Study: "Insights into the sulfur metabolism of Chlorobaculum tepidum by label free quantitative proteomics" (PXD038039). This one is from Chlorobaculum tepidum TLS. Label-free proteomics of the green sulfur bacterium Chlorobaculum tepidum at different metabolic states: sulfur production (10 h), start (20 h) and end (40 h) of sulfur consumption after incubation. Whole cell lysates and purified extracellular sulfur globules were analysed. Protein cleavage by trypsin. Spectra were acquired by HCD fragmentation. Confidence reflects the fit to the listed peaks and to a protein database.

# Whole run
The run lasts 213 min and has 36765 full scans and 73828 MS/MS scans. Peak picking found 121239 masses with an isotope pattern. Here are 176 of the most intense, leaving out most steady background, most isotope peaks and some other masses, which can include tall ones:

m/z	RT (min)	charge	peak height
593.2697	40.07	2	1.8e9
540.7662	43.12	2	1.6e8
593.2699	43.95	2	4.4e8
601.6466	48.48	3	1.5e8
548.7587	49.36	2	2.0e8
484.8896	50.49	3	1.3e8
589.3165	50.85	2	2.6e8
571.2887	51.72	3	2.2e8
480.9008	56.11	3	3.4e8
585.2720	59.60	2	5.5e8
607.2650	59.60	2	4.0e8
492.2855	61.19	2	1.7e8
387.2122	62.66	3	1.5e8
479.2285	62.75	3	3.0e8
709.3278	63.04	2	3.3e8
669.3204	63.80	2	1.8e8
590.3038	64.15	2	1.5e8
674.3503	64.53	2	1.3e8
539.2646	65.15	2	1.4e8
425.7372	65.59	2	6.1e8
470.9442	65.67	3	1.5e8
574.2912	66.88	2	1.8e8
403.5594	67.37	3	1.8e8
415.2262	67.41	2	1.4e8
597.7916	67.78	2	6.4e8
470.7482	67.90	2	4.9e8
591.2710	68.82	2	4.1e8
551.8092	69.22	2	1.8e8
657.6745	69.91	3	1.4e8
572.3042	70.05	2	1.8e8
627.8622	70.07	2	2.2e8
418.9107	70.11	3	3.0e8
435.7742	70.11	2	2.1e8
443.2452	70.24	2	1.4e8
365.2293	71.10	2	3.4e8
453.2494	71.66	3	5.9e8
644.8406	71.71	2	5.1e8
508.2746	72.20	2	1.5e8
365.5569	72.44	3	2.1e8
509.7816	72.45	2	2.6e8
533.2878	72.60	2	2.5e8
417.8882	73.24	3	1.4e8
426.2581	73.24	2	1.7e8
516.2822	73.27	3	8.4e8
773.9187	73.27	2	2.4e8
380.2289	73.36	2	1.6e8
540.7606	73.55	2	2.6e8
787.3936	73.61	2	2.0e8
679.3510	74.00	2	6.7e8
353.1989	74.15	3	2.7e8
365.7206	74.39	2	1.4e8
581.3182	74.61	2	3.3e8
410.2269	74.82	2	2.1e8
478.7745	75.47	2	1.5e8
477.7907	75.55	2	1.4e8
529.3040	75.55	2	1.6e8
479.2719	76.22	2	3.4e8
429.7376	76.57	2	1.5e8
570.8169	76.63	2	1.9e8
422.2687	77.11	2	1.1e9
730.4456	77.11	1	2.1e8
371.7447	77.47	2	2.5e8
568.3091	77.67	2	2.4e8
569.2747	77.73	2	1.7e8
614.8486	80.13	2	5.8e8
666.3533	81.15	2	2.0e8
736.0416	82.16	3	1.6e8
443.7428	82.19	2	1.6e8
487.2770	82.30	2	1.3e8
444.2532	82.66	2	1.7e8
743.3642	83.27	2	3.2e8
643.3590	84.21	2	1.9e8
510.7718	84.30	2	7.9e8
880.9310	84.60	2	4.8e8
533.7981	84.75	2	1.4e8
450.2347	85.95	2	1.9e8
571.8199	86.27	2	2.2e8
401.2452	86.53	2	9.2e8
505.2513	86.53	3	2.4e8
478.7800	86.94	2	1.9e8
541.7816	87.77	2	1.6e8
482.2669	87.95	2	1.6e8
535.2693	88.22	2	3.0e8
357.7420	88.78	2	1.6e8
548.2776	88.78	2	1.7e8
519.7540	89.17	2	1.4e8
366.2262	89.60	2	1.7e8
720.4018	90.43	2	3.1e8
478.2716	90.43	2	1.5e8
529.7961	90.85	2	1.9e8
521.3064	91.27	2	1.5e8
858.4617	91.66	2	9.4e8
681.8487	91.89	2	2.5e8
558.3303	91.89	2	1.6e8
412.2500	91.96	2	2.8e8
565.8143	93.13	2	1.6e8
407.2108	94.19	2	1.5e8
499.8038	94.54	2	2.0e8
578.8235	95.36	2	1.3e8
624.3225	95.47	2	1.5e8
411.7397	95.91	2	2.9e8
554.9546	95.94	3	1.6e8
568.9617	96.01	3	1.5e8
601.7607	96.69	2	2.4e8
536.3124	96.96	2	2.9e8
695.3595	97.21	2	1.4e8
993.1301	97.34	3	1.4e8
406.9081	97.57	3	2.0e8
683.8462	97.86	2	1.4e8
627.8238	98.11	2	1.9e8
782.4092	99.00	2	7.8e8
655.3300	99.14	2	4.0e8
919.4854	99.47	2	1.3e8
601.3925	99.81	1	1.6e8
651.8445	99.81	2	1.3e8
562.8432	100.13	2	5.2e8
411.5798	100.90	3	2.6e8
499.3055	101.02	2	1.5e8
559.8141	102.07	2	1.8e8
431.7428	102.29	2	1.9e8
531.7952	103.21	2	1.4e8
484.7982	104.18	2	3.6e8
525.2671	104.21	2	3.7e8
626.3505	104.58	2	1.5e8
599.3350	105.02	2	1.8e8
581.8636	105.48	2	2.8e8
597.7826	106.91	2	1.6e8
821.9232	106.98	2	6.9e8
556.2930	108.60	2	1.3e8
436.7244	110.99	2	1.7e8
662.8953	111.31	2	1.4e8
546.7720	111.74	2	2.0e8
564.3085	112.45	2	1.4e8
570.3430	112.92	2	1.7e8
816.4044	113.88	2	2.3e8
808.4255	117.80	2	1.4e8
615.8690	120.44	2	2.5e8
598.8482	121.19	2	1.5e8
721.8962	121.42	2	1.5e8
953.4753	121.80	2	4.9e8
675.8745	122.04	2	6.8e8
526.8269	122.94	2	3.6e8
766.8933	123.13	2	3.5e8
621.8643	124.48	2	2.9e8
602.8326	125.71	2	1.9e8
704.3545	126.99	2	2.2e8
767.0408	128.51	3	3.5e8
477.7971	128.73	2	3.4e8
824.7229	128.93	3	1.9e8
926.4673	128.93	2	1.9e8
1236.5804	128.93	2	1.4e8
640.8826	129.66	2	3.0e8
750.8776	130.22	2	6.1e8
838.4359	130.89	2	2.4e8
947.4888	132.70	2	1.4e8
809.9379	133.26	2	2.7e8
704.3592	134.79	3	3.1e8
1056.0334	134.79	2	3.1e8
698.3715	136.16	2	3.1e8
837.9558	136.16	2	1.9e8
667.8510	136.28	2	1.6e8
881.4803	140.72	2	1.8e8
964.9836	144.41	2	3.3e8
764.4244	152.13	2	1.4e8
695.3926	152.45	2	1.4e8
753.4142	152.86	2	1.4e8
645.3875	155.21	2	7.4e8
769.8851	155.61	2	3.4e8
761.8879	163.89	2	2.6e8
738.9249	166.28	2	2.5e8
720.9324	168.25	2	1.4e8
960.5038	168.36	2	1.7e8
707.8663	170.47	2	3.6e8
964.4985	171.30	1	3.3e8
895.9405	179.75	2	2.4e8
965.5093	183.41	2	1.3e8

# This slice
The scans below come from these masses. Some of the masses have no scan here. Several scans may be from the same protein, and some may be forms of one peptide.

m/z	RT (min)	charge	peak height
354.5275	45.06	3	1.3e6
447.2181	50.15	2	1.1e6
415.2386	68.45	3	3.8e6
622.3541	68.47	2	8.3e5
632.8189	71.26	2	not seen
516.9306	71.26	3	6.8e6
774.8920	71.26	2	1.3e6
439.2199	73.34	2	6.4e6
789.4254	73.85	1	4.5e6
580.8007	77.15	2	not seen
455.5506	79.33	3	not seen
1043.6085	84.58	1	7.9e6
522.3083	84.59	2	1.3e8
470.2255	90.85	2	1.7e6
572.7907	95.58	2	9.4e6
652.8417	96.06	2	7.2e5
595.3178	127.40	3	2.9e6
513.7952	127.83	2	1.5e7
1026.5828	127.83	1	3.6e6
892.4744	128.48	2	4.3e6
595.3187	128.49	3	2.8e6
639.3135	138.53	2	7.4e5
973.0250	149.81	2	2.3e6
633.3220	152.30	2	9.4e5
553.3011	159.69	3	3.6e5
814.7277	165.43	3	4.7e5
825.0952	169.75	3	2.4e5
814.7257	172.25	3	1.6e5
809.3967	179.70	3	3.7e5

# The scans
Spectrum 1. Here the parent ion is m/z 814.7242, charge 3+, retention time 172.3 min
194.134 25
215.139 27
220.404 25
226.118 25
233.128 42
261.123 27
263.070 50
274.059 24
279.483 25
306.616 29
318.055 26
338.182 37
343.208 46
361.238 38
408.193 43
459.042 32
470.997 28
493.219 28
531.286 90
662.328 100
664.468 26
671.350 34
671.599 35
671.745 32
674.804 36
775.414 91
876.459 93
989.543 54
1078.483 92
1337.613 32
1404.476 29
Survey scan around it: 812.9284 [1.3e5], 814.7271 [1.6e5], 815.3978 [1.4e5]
Peak identities: 215.139 [internal-LT], 263.070 [internal-DM(+15.99)], 338.182 [b3], 531.286 [y5], 662.328 [y6], 671.350 [b6], 775.414 [y7], 876.459 [y8], 989.543 [y9], 1078.483 [b9]
ID: ISHLGYYDELDM(+15.99)LTLMGGLER
ID confidence: high
Next best: nothing close

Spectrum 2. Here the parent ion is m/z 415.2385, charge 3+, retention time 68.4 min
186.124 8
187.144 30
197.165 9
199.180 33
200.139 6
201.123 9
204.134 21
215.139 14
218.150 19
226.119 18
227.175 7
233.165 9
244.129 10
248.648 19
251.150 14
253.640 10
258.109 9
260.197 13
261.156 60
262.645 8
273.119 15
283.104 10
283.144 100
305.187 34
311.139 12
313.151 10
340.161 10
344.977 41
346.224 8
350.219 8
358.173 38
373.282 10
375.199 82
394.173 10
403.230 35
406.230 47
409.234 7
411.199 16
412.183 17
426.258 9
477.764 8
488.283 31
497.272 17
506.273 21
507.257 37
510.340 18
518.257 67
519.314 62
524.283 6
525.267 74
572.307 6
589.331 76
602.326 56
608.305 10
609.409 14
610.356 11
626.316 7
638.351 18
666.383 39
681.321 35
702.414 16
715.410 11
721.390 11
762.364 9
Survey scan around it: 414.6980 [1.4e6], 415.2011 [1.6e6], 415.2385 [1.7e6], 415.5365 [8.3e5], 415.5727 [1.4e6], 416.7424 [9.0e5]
Peak identities: 186.124 [y2-H2O], 204.134 [y2], 244.129 [y3-NH3], 261.156 [y3], 262.645 [b5-H2O++], 273.119 [a3], 283.104 [b3-H2O], 358.173 [y4-NH3], 375.199 [y4], 409.234 [prec-H2O+++], 411.199 [b4-H2O], 412.183 [b4-NH3], 488.283 [y5], 524.283 [b5-H2O], 525.267 [b5-NH3], 572.307 [y6-NH3], 589.331 [y6], 638.351 [b6-NH3], 702.414 [y7]
ID: QGDKLITINGGK
ID confidence: very high
Next best: nothing close

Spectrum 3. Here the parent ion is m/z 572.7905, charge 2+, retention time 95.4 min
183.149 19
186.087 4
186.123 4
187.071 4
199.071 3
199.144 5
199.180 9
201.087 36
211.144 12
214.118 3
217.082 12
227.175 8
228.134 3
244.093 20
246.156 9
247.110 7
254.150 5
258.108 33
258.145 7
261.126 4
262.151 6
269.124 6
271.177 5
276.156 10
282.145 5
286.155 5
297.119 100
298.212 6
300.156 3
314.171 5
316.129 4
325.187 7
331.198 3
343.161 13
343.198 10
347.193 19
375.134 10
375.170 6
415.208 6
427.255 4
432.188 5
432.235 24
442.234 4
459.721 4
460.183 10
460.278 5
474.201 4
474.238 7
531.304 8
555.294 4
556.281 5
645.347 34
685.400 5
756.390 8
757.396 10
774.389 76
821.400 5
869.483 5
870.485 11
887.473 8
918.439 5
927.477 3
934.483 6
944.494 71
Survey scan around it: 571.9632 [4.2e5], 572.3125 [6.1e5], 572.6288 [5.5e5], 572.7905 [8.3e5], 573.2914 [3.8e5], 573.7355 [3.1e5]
Peak identities: 186.123 [internal-NV-CO], 187.071 [internal-EG], 201.087 [b2], 214.118 [internal-NV], 244.093 [internal-EN], 246.156 [y2], 258.108 [b3], 282.145 [internal-EGI-H2O], 286.155 [internal-VW], 300.156 [internal-EGI], 343.161 [internal-ENV], 415.208 [y3-NH3], 432.235 [y3], 531.304 [y4], 645.347 [y5], 774.389 [y6], 887.473 [y7], 944.494 [y8]
ID: AEGIENVWAR
ID confidence: very high
Next best: nothing close

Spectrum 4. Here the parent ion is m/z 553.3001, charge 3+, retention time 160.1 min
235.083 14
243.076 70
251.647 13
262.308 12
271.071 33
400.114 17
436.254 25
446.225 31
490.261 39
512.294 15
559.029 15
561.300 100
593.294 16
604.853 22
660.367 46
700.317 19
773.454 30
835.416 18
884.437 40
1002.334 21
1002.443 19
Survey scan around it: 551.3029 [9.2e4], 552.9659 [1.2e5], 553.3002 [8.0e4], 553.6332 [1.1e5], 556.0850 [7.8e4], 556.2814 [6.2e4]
Peak identities: 436.254 [internal-PPGLA], 490.261 [y4], 561.300 [y5], 604.853 [y12++], 660.367 [y6], 700.317 [b7], 773.454 [y7], 884.437 [b9]
ID: GLMM(+15.99)PPGLALVAVSER via the M+1 peak
ID confidence: low
Next best: GLM(+15.99)MPPGLALVAVSER via the M+1 peak - low
The peaks do not settle the modification site.

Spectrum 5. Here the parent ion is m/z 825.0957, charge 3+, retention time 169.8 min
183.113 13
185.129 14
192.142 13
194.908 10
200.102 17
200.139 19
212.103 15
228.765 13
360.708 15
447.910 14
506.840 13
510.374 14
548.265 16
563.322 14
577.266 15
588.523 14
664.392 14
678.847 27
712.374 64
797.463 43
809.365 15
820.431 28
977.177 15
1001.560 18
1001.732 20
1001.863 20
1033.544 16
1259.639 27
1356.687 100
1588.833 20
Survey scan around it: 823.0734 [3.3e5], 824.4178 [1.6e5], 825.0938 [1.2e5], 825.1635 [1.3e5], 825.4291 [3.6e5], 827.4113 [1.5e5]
Peak identities: 212.103 [b2-H2O], 577.266 [b5], 678.847 [y11++], 820.431 [y6], 1033.544 [y8], 1259.639 [y10], 1356.687 [y11]
ID: QTFEAVQTVLPPENVLQQFER
ID confidence: high
Next best: nothing close

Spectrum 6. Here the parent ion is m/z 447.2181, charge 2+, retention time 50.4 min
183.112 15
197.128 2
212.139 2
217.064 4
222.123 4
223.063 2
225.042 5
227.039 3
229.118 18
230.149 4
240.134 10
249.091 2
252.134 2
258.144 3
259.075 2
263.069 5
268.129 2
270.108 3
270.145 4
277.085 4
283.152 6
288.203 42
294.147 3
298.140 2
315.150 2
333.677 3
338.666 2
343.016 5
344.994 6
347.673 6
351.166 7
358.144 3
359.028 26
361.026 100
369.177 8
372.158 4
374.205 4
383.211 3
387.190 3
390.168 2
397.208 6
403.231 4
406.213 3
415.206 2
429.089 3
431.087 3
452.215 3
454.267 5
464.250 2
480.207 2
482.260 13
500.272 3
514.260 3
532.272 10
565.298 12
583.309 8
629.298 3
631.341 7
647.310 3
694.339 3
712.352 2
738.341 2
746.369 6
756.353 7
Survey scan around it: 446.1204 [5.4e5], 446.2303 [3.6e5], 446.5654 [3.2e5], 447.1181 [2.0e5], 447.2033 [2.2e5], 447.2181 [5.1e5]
Peak identities: 229.118 [y2-H2O], 230.149 [a2], 240.134 [b2-H2O], 258.144 [b2], 315.150 [b5-H2O++], 369.177 [b3-H2O], 387.190 [b3], 482.260 [b4-H2O], 500.272 [b4], 583.309 [b5-CH4SO], 629.298 [b5-H2O], 647.310 [b5], 712.352 [b6-CH4SO], 746.369 [y6-H2O]
ID: EKEIM(+15.99)EV
ID confidence: high
Next best: nothing close

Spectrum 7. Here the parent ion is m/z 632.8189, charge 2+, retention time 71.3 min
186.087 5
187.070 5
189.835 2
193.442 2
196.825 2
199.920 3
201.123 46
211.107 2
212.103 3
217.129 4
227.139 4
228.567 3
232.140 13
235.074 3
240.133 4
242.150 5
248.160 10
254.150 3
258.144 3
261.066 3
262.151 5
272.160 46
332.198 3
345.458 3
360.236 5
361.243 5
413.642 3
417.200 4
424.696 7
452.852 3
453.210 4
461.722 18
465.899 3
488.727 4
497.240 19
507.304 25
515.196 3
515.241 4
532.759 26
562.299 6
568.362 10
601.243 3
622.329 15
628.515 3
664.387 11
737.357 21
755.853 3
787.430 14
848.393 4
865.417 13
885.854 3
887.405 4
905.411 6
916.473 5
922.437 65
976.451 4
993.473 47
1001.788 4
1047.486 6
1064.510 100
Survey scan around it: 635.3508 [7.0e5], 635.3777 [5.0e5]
Peak identities: 186.087 [internal-GQ], 201.123 [b2], 232.140 [y2], 242.150 [internal-VAA], 254.150 [b3-H2O], 272.160 [b3], 360.236 [y3], 424.696 [y7-NH3++], 453.210 [y8-NH3++], 461.722 [y8++], 488.727 [y9-NH3++], 497.240 [y9++], 507.304 [y4], 532.759 [y10++], 622.329 [y5], 737.357 [y6], 848.393 [y7-NH3], 865.417 [y7], 922.437 [y8], 976.451 [y9-NH3], 993.473 [y9], 1047.486 [y10-NH3], 1064.510 [y10]
ID: TVAAGQDDFKGR
ID confidence: very high
Next best: nothing close

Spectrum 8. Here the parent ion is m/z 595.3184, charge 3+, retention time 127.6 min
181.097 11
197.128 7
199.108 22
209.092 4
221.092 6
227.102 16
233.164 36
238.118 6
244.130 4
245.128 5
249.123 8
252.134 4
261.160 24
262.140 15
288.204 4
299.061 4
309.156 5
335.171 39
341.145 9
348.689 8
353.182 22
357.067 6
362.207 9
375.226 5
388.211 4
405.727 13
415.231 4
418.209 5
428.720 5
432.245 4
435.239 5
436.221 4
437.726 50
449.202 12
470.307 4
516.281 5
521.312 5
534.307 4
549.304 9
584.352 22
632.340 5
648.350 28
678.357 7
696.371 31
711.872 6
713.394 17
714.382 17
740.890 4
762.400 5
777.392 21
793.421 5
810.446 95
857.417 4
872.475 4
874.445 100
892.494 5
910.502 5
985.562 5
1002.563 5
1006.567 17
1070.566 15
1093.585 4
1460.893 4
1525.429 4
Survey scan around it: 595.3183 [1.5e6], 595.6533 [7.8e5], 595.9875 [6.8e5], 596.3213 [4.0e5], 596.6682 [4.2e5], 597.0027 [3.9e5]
Peak identities: 181.097 [internal-TP-H2O], 197.128 [internal-PV], 199.108 [internal-TP], 209.092 [internal-PE-H2O], 227.102 [internal-PE], 233.164 [a2], 249.123 [internal-FT], 252.134 [internal-PGP], 261.160 [b2], 288.204 [y2], 341.145 [internal-PEN], 353.182 [internal-TPGP], 362.207 [b3], 405.727 [y7-CH4SO++], 418.209 [y3-NH3], 428.720 [y7-H2O++], 435.239 [y3], 437.726 [y7++], 470.307 [y4-CH4SO], 516.281 [b5], 534.307 [y4], 549.304 [internal-PGPTPV], 584.352 [y5-CH4SO], 648.350 [y5], 696.371 [b7-H2O], 711.872 [y13++], 713.394 [y6-CH4SO], 714.382 [b7], 762.400 [y14++], 777.392 [y6], 793.421 [b8-H2O], 810.446 [y7-CH4SO], 857.417 [y7-NH3], 874.445 [y7], 892.494 [b9-H2O], 910.502 [b9], 1006.567 [y9-CH4SO], 1070.566 [y9]
ID: LFTPGPTPVPENVM(+15.99)LR
ID confidence: very high
Next best: nothing close

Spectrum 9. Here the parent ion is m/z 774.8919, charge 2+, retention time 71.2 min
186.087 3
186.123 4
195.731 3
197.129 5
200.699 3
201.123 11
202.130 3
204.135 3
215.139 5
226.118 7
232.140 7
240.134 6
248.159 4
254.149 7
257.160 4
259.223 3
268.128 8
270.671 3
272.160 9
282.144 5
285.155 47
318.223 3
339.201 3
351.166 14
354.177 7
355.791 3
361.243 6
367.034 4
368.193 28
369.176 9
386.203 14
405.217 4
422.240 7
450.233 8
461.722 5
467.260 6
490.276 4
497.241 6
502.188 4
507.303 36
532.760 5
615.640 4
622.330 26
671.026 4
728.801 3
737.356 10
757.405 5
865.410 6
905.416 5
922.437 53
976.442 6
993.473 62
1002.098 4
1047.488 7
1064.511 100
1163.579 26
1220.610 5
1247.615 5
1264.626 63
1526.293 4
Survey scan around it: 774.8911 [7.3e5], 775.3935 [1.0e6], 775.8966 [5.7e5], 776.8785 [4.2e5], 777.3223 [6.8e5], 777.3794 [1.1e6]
Compared with scan 7, the neutral mass is about 284.15 Da heavier. Shared peaks include scan 7's y6, y7, y8, y8++, y9, y9++, y10 and y10++.
Peak identities: 186.087 [internal-GQ], 186.123 [internal-KG], 197.129 [internal-IT-H2O], 201.123 [internal-TV], 215.139 [internal-IT], 232.140 [y2], 254.149 [internal-GIT-H2O], 257.160 [a3], 268.128 [b3-NH3], 272.160 [internal-GIT], 285.155 [b3], 368.193 [b4-H2O], 369.176 [b4-NH3], 386.203 [b4], 461.722 [y8++], 467.260 [b5-H2O], 490.276 [y4-NH3], 497.241 [y9++], 507.303 [y4], 532.760 [y10++], 622.330 [y5], 737.356 [y6], 865.410 [y7], 905.416 [y8-NH3], 922.437 [y8], 976.442 [y9-NH3], 993.473 [y9], 1047.488 [y10-NH3], 1064.511 [y10], 1163.579 [y11], 1264.626 [y12]
ID: NGITVAAGQDDFKGR
ID confidence: very high
Next best: nothing close

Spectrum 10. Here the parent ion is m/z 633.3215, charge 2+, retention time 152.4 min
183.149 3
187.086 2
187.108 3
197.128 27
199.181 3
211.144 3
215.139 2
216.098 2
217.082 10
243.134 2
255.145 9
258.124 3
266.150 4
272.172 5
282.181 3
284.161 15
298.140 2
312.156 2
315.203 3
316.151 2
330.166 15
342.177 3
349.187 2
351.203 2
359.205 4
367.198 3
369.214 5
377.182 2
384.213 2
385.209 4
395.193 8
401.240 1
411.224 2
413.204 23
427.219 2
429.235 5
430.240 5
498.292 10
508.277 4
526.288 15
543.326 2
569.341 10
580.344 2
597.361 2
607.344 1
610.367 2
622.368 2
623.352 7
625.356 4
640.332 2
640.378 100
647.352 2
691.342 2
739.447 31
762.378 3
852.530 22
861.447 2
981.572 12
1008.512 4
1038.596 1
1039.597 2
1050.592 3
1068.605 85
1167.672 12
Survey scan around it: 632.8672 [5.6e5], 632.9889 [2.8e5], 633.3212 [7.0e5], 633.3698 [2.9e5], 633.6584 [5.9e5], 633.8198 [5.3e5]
Peak identities: 258.124 [b2], 647.352 [y5], 762.378 [y6], 861.447 [y7], 1008.512 [y8]
ID: AWFVDFEPVR
ID confidence: moderate
Next best: AWFVDFEVPR - very low
The peaks leave doubt about the order of one residue pair.

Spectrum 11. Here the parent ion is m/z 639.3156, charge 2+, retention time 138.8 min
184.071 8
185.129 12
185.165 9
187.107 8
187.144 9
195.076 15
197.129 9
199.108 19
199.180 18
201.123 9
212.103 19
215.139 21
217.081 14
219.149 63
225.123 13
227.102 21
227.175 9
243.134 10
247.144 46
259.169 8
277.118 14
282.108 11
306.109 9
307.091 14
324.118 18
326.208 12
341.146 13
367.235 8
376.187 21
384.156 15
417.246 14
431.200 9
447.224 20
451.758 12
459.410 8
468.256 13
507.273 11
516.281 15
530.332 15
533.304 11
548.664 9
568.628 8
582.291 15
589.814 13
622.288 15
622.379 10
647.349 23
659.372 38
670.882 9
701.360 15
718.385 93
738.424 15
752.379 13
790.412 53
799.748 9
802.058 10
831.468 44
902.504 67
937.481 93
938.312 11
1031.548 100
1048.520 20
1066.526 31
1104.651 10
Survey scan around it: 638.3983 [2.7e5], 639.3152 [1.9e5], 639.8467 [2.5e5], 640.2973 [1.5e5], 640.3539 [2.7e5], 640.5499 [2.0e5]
Peak identities: 195.076 [b2-NH3], 212.103 [b2], 324.118 [b3-NH3], 341.146 [b3], 417.246 [y3], 530.332 [y4], 582.291 [y9++], 659.372 [y5], 790.412 [y6], 937.481 [y7], 1048.520 [y8-H2O], 1066.526 [y8]
ID: NPEFMEILER
ID confidence: very high
Next best: nothing close

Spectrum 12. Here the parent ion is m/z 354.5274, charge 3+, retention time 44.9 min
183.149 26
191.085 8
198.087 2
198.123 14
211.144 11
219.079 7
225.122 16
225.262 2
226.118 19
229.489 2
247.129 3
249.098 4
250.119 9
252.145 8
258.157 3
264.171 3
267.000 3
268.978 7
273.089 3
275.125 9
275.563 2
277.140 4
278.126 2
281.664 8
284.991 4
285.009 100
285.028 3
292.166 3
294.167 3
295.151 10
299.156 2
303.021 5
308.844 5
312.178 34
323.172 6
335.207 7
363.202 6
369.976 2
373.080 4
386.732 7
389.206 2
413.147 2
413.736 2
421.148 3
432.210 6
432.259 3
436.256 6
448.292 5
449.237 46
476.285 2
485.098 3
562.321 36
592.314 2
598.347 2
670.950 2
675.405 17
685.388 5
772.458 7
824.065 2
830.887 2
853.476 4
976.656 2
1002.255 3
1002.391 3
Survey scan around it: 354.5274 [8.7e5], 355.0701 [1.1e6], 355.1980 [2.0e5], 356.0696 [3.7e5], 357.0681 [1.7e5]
Peak identities: 191.085 [a2], 219.079 [b2], 225.122 [y3++], 226.118 [b3-CH4SO], 258.157 [y6+++], 281.664 [y4++], 294.167 [y2-H2O], 295.151 [y2-NH3], 312.178 [y2], 323.172 [b4-CH4SO], 386.732 [y6++], 413.736 [y7-NH3++], 432.210 [y3-NH3], 436.256 [b5-CH4SO], 449.237 [y3], 562.321 [y4], 598.347 [internal-PIIHH], 675.405 [y5], 772.458 [y6]
ID: M(+15.99)AAPIIHHR
ID confidence: very high
Next best: nothing close

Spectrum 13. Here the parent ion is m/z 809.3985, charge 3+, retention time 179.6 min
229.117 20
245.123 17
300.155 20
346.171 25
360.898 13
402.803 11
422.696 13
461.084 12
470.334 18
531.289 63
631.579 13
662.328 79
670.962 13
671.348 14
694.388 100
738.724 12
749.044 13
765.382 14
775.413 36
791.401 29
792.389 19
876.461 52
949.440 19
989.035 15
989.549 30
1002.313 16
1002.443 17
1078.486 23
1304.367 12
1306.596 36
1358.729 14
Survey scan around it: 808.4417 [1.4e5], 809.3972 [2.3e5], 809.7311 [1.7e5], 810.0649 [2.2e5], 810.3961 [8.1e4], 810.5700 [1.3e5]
Relative to scan 1, this peptide measures about 15.98 Da lighter. Recurring here: scan 1's b6, b9, y5, y6, y7, y8 and y9.
Peak identities: 229.117 [internal-LD], 300.155 [internal-GLE], 531.289 [y5], 662.328 [y6], 671.348 [b6], 775.413 [y7], 876.461 [y8], 949.440 [b8], 989.549 [y9], 1078.486 [b9], 1306.596 [b11]
ID: ISHLGYYDELDMLTLMGGLER
ID confidence: high
Next best: nothing close

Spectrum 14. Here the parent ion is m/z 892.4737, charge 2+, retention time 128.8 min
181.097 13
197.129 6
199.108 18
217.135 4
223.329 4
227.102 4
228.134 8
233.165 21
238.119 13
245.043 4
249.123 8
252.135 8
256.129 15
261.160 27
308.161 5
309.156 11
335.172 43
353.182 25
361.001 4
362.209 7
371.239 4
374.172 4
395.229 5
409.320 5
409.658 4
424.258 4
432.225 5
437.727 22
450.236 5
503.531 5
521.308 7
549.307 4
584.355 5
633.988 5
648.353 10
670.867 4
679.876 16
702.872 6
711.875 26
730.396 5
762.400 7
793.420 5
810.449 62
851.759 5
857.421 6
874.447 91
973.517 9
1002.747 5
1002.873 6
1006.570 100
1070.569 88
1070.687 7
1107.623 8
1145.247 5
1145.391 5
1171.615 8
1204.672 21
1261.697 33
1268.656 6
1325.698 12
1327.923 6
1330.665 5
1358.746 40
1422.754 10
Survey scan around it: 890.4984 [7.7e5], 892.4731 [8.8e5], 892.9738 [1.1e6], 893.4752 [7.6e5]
The same neutral mass as scan 8, in a different charge state. Recurring here: scan 8's b2, b3, y5, y7, y9, y13++ and y14++.
Peak identities: 233.165 [a2], 238.119 [internal-TPG-H2O], 252.135 [internal-PGP], 256.129 [internal-TPG], 261.160 [b2], 353.182 [internal-TPGP], 362.209 [b3], 371.239 [y3-CH4SO], 395.229 [internal-PTPV], 450.236 [internal-PGPTP], 549.307 [internal-PGPTPV], 584.355 [y5-CH4SO], 648.353 [y5], 679.876 [y13-CH4SO++], 702.872 [y13-H2O++], 711.875 [y13++], 730.396 [y14-CH4SO++], 762.400 [y14++], 793.420 [b8-H2O], 810.449 [y7-CH4SO], 857.421 [y7-NH3], 874.447 [y7], 973.517 [y8], 1006.570 [y9-CH4SO], 1070.569 [y9], 1107.623 [y10-CH4SO], 1171.615 [y10], 1204.672 [y11-CH4SO], 1261.697 [y12-CH4SO], 1268.656 [y11], 1325.698 [y12], 1358.746 [y13-CH4SO], 1422.754 [y13]
ID: LFTPGPTPVPENVM(+15.99)LR
ID confidence: very high
Next best: nothing close

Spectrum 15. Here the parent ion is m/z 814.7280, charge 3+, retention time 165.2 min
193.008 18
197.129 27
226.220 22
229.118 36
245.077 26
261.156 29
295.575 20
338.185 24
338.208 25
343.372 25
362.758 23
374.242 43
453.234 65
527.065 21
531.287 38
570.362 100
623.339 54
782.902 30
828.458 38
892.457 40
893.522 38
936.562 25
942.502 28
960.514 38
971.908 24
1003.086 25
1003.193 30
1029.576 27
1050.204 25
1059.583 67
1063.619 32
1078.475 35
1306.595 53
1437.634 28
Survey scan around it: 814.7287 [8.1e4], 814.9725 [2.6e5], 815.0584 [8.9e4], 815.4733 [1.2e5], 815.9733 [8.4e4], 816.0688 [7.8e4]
The same precursor as scan 1, but 7 min earlier. A modification may sit on another residue here, which would move the fragments between the two sites. Recurring here: scan 1's b3, b9 and y5.
Peak identities: 338.185 [b3], 531.287 [y5], 828.458 [y8-CH4SO], 892.457 [y8], 1078.475 [b9], 1306.595 [b11], 1437.634 [b12]
ID: ISHLGYYDELDMLTLM(+15.99)GGLER
ID confidence: high
Next best: nothing close

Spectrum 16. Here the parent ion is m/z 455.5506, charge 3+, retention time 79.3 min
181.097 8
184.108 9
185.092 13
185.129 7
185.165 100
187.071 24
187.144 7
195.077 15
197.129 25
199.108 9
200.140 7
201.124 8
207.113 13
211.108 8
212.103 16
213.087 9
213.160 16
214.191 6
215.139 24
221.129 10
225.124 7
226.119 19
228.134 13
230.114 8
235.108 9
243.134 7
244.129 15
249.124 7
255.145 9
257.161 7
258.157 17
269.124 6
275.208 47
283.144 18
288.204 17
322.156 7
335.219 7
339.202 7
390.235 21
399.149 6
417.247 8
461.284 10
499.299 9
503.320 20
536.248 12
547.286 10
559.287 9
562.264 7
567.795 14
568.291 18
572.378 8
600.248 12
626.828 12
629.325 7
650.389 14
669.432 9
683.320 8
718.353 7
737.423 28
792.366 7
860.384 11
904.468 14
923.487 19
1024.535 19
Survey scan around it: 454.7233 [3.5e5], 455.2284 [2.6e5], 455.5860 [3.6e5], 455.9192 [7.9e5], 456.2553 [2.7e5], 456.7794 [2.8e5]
Peak identities: no ion series assigned
ID: unidentified
Seems to contain ions of: LVQTGESFLDKK (3+, m/z 455.58): 213.160 [b2], 275.208 [y2], 390.235 [y3], 503.320 [y4], 650.389 [y5], 737.423 [y6], 923.487 [y8], 1024.535 [y9]

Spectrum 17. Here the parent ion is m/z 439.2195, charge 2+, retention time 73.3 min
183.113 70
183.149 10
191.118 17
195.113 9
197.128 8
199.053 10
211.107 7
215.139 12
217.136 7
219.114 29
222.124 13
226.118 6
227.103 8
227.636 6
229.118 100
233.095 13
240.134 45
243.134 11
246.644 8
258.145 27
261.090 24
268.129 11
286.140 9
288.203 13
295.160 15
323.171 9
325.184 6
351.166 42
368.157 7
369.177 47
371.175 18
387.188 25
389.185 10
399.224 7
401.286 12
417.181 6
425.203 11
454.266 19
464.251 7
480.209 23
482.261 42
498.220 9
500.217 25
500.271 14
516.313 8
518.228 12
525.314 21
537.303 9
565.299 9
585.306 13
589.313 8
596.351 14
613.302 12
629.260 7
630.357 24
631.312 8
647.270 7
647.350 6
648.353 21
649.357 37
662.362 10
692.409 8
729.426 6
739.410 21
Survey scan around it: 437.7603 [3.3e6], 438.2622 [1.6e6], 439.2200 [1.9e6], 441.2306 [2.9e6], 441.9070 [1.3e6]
Compared with scan 6, this peptide measures about 16.00 Da lighter. Shared peaks include scan 6's b2, b3 and b4. Moved by the same mass: scan 6's b5 to 631.312.
Peak identities: 229.118 [y2-H2O], 240.134 [b2-H2O], 258.145 [b2], 369.177 [b3-H2O], 387.188 [b3], 482.261 [b4-H2O], 500.271 [b4], 613.302 [b5-H2O], 631.312 [b5]
ID: EKEIMEV
ID confidence: high
Next best: nothing close

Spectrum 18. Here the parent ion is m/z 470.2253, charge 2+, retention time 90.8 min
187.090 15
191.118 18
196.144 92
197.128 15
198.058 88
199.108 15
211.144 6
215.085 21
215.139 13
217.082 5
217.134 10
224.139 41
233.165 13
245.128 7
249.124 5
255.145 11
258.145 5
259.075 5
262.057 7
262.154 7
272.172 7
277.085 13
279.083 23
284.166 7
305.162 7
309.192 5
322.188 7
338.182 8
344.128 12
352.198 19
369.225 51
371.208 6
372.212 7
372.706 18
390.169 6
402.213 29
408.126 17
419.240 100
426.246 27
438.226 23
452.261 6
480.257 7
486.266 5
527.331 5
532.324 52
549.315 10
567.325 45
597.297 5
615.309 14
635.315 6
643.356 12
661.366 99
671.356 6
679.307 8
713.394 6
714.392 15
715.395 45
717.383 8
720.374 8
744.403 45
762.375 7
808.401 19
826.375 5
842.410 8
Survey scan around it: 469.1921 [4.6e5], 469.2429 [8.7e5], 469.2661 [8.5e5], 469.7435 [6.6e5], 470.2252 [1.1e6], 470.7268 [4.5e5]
Peak identities: 215.085 [b2-CH4SO], 279.083 [b2], 305.162 [y2-NH3], 322.188 [y2], 344.128 [b3-CH4SO], 390.169 [internal-M(+15.99)EI], 402.213 [y3-NH3], 408.126 [b3], 419.240 [y3], 438.226 [prec-CH4SO++], 532.324 [y4], 643.356 [y5-H2O], 661.366 [y5], 744.403 [y6-CH4SO], 808.401 [y6]
ID: MM(+15.99)EIPFR
ID confidence: very high
Next best: nothing close

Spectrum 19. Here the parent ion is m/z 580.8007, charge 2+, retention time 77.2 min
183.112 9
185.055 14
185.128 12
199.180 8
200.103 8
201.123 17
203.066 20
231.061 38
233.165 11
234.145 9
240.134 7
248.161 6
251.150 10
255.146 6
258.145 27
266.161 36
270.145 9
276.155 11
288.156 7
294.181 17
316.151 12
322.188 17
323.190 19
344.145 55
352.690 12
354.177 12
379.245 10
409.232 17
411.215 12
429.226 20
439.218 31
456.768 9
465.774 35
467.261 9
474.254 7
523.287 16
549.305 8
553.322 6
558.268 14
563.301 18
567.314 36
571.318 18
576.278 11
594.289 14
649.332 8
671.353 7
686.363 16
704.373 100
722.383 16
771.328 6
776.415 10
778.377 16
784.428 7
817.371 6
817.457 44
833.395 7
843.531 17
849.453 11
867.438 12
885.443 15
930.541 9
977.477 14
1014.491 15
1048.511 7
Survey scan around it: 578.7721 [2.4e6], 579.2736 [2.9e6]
Peak identities: 203.066 [a2], 231.061 [b2], 251.150 [internal-LH], 258.145 [y2-H2O], 266.161 [internal-HK], 276.155 [y2], 316.151 [a3], 344.145 [b3], 352.690 [y5++], 379.245 [internal-LHK], 409.232 [y6++], 429.226 [internal-HKY], 439.218 [y3], 456.768 [y7-H2O++], 465.774 [y7++], 523.287 [y8++], 549.305 [y4-H2O], 558.268 [internal-HKYE], 567.314 [y4], 576.278 [b5-H2O], 594.289 [b5], 686.363 [y5-H2O], 704.373 [y5], 722.383 [b6], 817.457 [y6], 867.438 [b7-H2O], 885.443 [b7], 930.541 [y7], 1014.491 [b8]
ID: DDLLHKYEK
ID confidence: very high
Next best: nothing close

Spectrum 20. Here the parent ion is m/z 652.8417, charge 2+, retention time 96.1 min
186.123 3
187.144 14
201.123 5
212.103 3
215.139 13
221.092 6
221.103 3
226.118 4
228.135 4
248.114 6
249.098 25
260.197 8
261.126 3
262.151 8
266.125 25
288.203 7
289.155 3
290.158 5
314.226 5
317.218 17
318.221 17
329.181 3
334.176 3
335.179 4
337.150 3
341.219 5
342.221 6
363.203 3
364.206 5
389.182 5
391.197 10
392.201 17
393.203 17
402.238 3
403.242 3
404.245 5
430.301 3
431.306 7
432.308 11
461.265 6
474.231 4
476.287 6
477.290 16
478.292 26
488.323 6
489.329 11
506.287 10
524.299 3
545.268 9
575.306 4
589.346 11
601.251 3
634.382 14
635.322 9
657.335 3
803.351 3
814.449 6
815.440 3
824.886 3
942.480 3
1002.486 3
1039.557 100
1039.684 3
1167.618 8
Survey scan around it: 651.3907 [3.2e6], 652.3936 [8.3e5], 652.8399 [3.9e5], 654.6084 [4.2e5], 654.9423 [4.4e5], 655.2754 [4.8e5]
Peak identities: 248.114 [b2-H2O], 249.098 [b2-NH3], 266.125 [b2], 288.203 [y2], 335.179 [a3], 389.182 [internal-PQY], 488.323 [y4], 575.306 [y9-H2O++], 814.449 [y6], 1039.557 [y8], 1167.618 [y9]
ID: HQPQYYLSLR
ID confidence: very high
Next best: nothing close

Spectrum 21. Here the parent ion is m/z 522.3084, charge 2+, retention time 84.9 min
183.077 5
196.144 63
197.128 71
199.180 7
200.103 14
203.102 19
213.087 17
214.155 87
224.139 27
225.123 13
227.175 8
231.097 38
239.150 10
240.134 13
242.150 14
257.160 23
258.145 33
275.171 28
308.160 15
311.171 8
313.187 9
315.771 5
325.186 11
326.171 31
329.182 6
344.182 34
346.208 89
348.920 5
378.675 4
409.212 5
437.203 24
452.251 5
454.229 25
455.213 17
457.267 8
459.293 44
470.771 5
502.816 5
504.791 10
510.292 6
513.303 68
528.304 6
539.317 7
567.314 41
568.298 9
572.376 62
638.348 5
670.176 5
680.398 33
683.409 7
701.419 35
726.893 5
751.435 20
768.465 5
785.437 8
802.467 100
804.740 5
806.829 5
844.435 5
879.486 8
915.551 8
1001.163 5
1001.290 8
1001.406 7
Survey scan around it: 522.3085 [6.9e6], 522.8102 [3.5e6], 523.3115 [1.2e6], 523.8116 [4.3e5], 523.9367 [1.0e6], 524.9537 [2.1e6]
Peak identities: 199.180 [internal-LI-CO], 200.103 [internal-AQ], 203.102 [internal-TE-CO], 213.087 [internal-TE-H2O], 214.155 [a2], 224.139 [b2-H2O], 225.123 [b2-NH3], 227.175 [internal-LI], 231.097 [internal-TE], 242.150 [b2], 257.160 [y2-H2O], 258.145 [y2-NH3], 275.171 [y2], 313.187 [internal-IAQ], 325.186 [b3-H2O], 326.171 [b3-NH3], 329.182 [y3-NH3], 344.182 [internal-ITE], 346.208 [y3], 454.229 [b4-H2O], 455.213 [b4-NH3], 457.267 [internal-ITEL], 459.293 [y4], 513.303 [prec-H2O++], 567.314 [b5-H2O], 568.298 [b5-NH3], 572.376 [y5], 680.398 [b6-H2O], 683.409 [y6-H2O], 701.419 [y6], 751.435 [b7-H2O], 785.437 [y7-NH3], 802.467 [y7], 879.486 [b8-H2O], 915.551 [y8]
ID: QITELIAQK
ID confidence: very high
Next best: nothing close

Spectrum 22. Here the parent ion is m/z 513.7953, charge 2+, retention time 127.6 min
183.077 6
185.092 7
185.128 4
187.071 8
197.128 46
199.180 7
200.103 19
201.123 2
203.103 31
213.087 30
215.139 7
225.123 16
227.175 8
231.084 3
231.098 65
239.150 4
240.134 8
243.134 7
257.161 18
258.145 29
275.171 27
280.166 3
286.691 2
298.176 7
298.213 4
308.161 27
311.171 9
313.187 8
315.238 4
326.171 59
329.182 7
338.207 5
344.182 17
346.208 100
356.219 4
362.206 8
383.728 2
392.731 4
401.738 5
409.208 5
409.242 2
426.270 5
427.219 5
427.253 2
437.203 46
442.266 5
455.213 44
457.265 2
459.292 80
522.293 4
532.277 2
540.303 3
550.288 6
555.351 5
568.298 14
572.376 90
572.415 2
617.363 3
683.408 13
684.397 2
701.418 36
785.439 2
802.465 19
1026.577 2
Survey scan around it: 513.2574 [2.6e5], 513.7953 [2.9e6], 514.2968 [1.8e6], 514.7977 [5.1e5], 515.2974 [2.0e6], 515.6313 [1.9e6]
Compared with scan 21, the neutral mass is about 17.03 Da lighter. The peaks in common include scan 21's y2, y3, y4, y5, y6 and y7. Moved by the same mass: that scan's b2 to 225.123.
Peak identities: 185.128 [internal-IA], 197.128 [a2], 199.180 [internal-LI-CO], 200.103 [internal-AQ], 203.103 [internal-TE-CO], 213.087 [internal-TE-H2O], 215.139 [internal-IT], 225.123 [b2], 227.175 [internal-LI], 231.098 [internal-TE], 243.134 [internal-EL], 257.161 [y2-H2O], 258.145 [y2-NH3], 275.171 [y2], 286.691 [y5++], 298.176 [a3], 298.213 [internal-LIA], 308.161 [b3-H2O], 313.187 [internal-IAQ], 326.171 [b3], 329.182 [y3-NH3], 338.207 [internal-ELI-H2O], 344.182 [internal-ITE], 346.208 [y3], 356.219 [internal-ELI], 392.731 [y7-H2O++], 401.738 [y7++], 426.270 [internal-LIAQ], 427.219 [a4], 427.253 [internal-ELIA], 437.203 [b4-H2O], 442.266 [y4-NH3], 455.213 [b4], 457.265 [internal-ITEL], 459.292 [y4], 540.303 [a5], 550.288 [b5-H2O], 555.351 [y5-NH3], 568.298 [b5], 572.376 [y5], 683.408 [y6-H2O], 684.397 [y6-NH3], 701.418 [y6], 785.439 [y7-NH3], 802.465 [y7], 1026.577 [prec]
ID: (-17.03)-QITELIAQK
ID confidence: very high
Next best: nothing close

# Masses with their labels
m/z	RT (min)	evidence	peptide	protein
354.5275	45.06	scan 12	M(+15.99)AAPIIHHR	Aminotransferase, class V (Q8KG98)
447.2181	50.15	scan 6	EKEIM(+15.99)EV	frr
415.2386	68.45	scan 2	QGDKLITINGGK	Aminotransferase, class V (Q8KG98)
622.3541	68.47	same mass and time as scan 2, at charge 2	QGDKLITINGGK	Aminotransferase, class V (Q8KG98)
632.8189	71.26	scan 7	TVAAGQDDFKGR	Aminotransferase, class V (Q8KG98)
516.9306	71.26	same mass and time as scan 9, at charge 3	NGITVAAGQDDFKGR	Aminotransferase, class V (Q8KG98)
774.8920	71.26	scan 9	NGITVAAGQDDFKGR	Aminotransferase, class V (Q8KG98)
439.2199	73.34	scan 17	EKEIMEV	frr
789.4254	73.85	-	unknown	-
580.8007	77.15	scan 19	DDLLHKYEK	frr
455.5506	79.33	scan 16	unknown	-
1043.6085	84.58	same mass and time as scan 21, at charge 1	QITELIAQK	frr
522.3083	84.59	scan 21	QITELIAQK	frr
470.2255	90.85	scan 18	MM(+15.99)EIPFR	Aminotransferase, class V (Q8KG98)
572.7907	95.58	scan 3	AEGIENVWAR	Aminotransferase, class V (Q8KG98)
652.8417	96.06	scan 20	HQPQYYLSLR	Aminotransferase, class V (Q8KG98)
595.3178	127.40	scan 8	LFTPGPTPVPENVM(+15.99)LR	Aminotransferase, class V (Q8KG98)
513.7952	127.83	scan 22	(-17.03)-QITELIAQK	frr
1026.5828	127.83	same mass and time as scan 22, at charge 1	(-17.03)-QITELIAQK	frr
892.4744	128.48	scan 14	LFTPGPTPVPENVM(+15.99)LR	Aminotransferase, class V (Q8KG98)
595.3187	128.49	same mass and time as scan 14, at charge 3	LFTPGPTPVPENVM(+15.99)LR	Aminotransferase, class V (Q8KG98)
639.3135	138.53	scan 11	NPEFMEILER	Aminotransferase, class V (Q8KG98)
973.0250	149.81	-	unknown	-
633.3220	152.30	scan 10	AWFVDFEPVR (uncertain)	hsdS-1, if the peptide is right
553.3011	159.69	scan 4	GLMM(+15.99)PPGLALVAVSER via the M+1 peak (site uncertain)	Aminotransferase, class V (Q8KG98)
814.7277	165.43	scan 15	ISHLGYYDELDMLTLM(+15.99)GGLER	Aminotransferase, class V (Q8KG98)
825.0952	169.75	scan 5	QTFEAVQTVLPPENVLQQFER	hsdS-1
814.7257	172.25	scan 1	ISHLGYYDELDM(+15.99)LTLMGGLER	Aminotransferase, class V (Q8KG98)
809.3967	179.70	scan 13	ISHLGYYDELDMLTLMGGLER	Aminotransferase, class V (Q8KG98)

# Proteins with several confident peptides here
- Scans 1, 2, 3, 4, 7, 8, 9, 11, 12, 13, 14, 15, 18 and 20: 11 peptides of Aminotransferase, class V (CT0070, Q8KG98). These scans cover residues 5-39, 75-86, 191-206, 216-225, 257-266, 316-330, 334-354 and 358-364 of its 379 residues.
- Scans 6, 17, 19, 21 and 22: 3 peptides of Ribosome-recycling factor (frr, Q8KC49). These scans cover residues 162-186 of its 186 residues.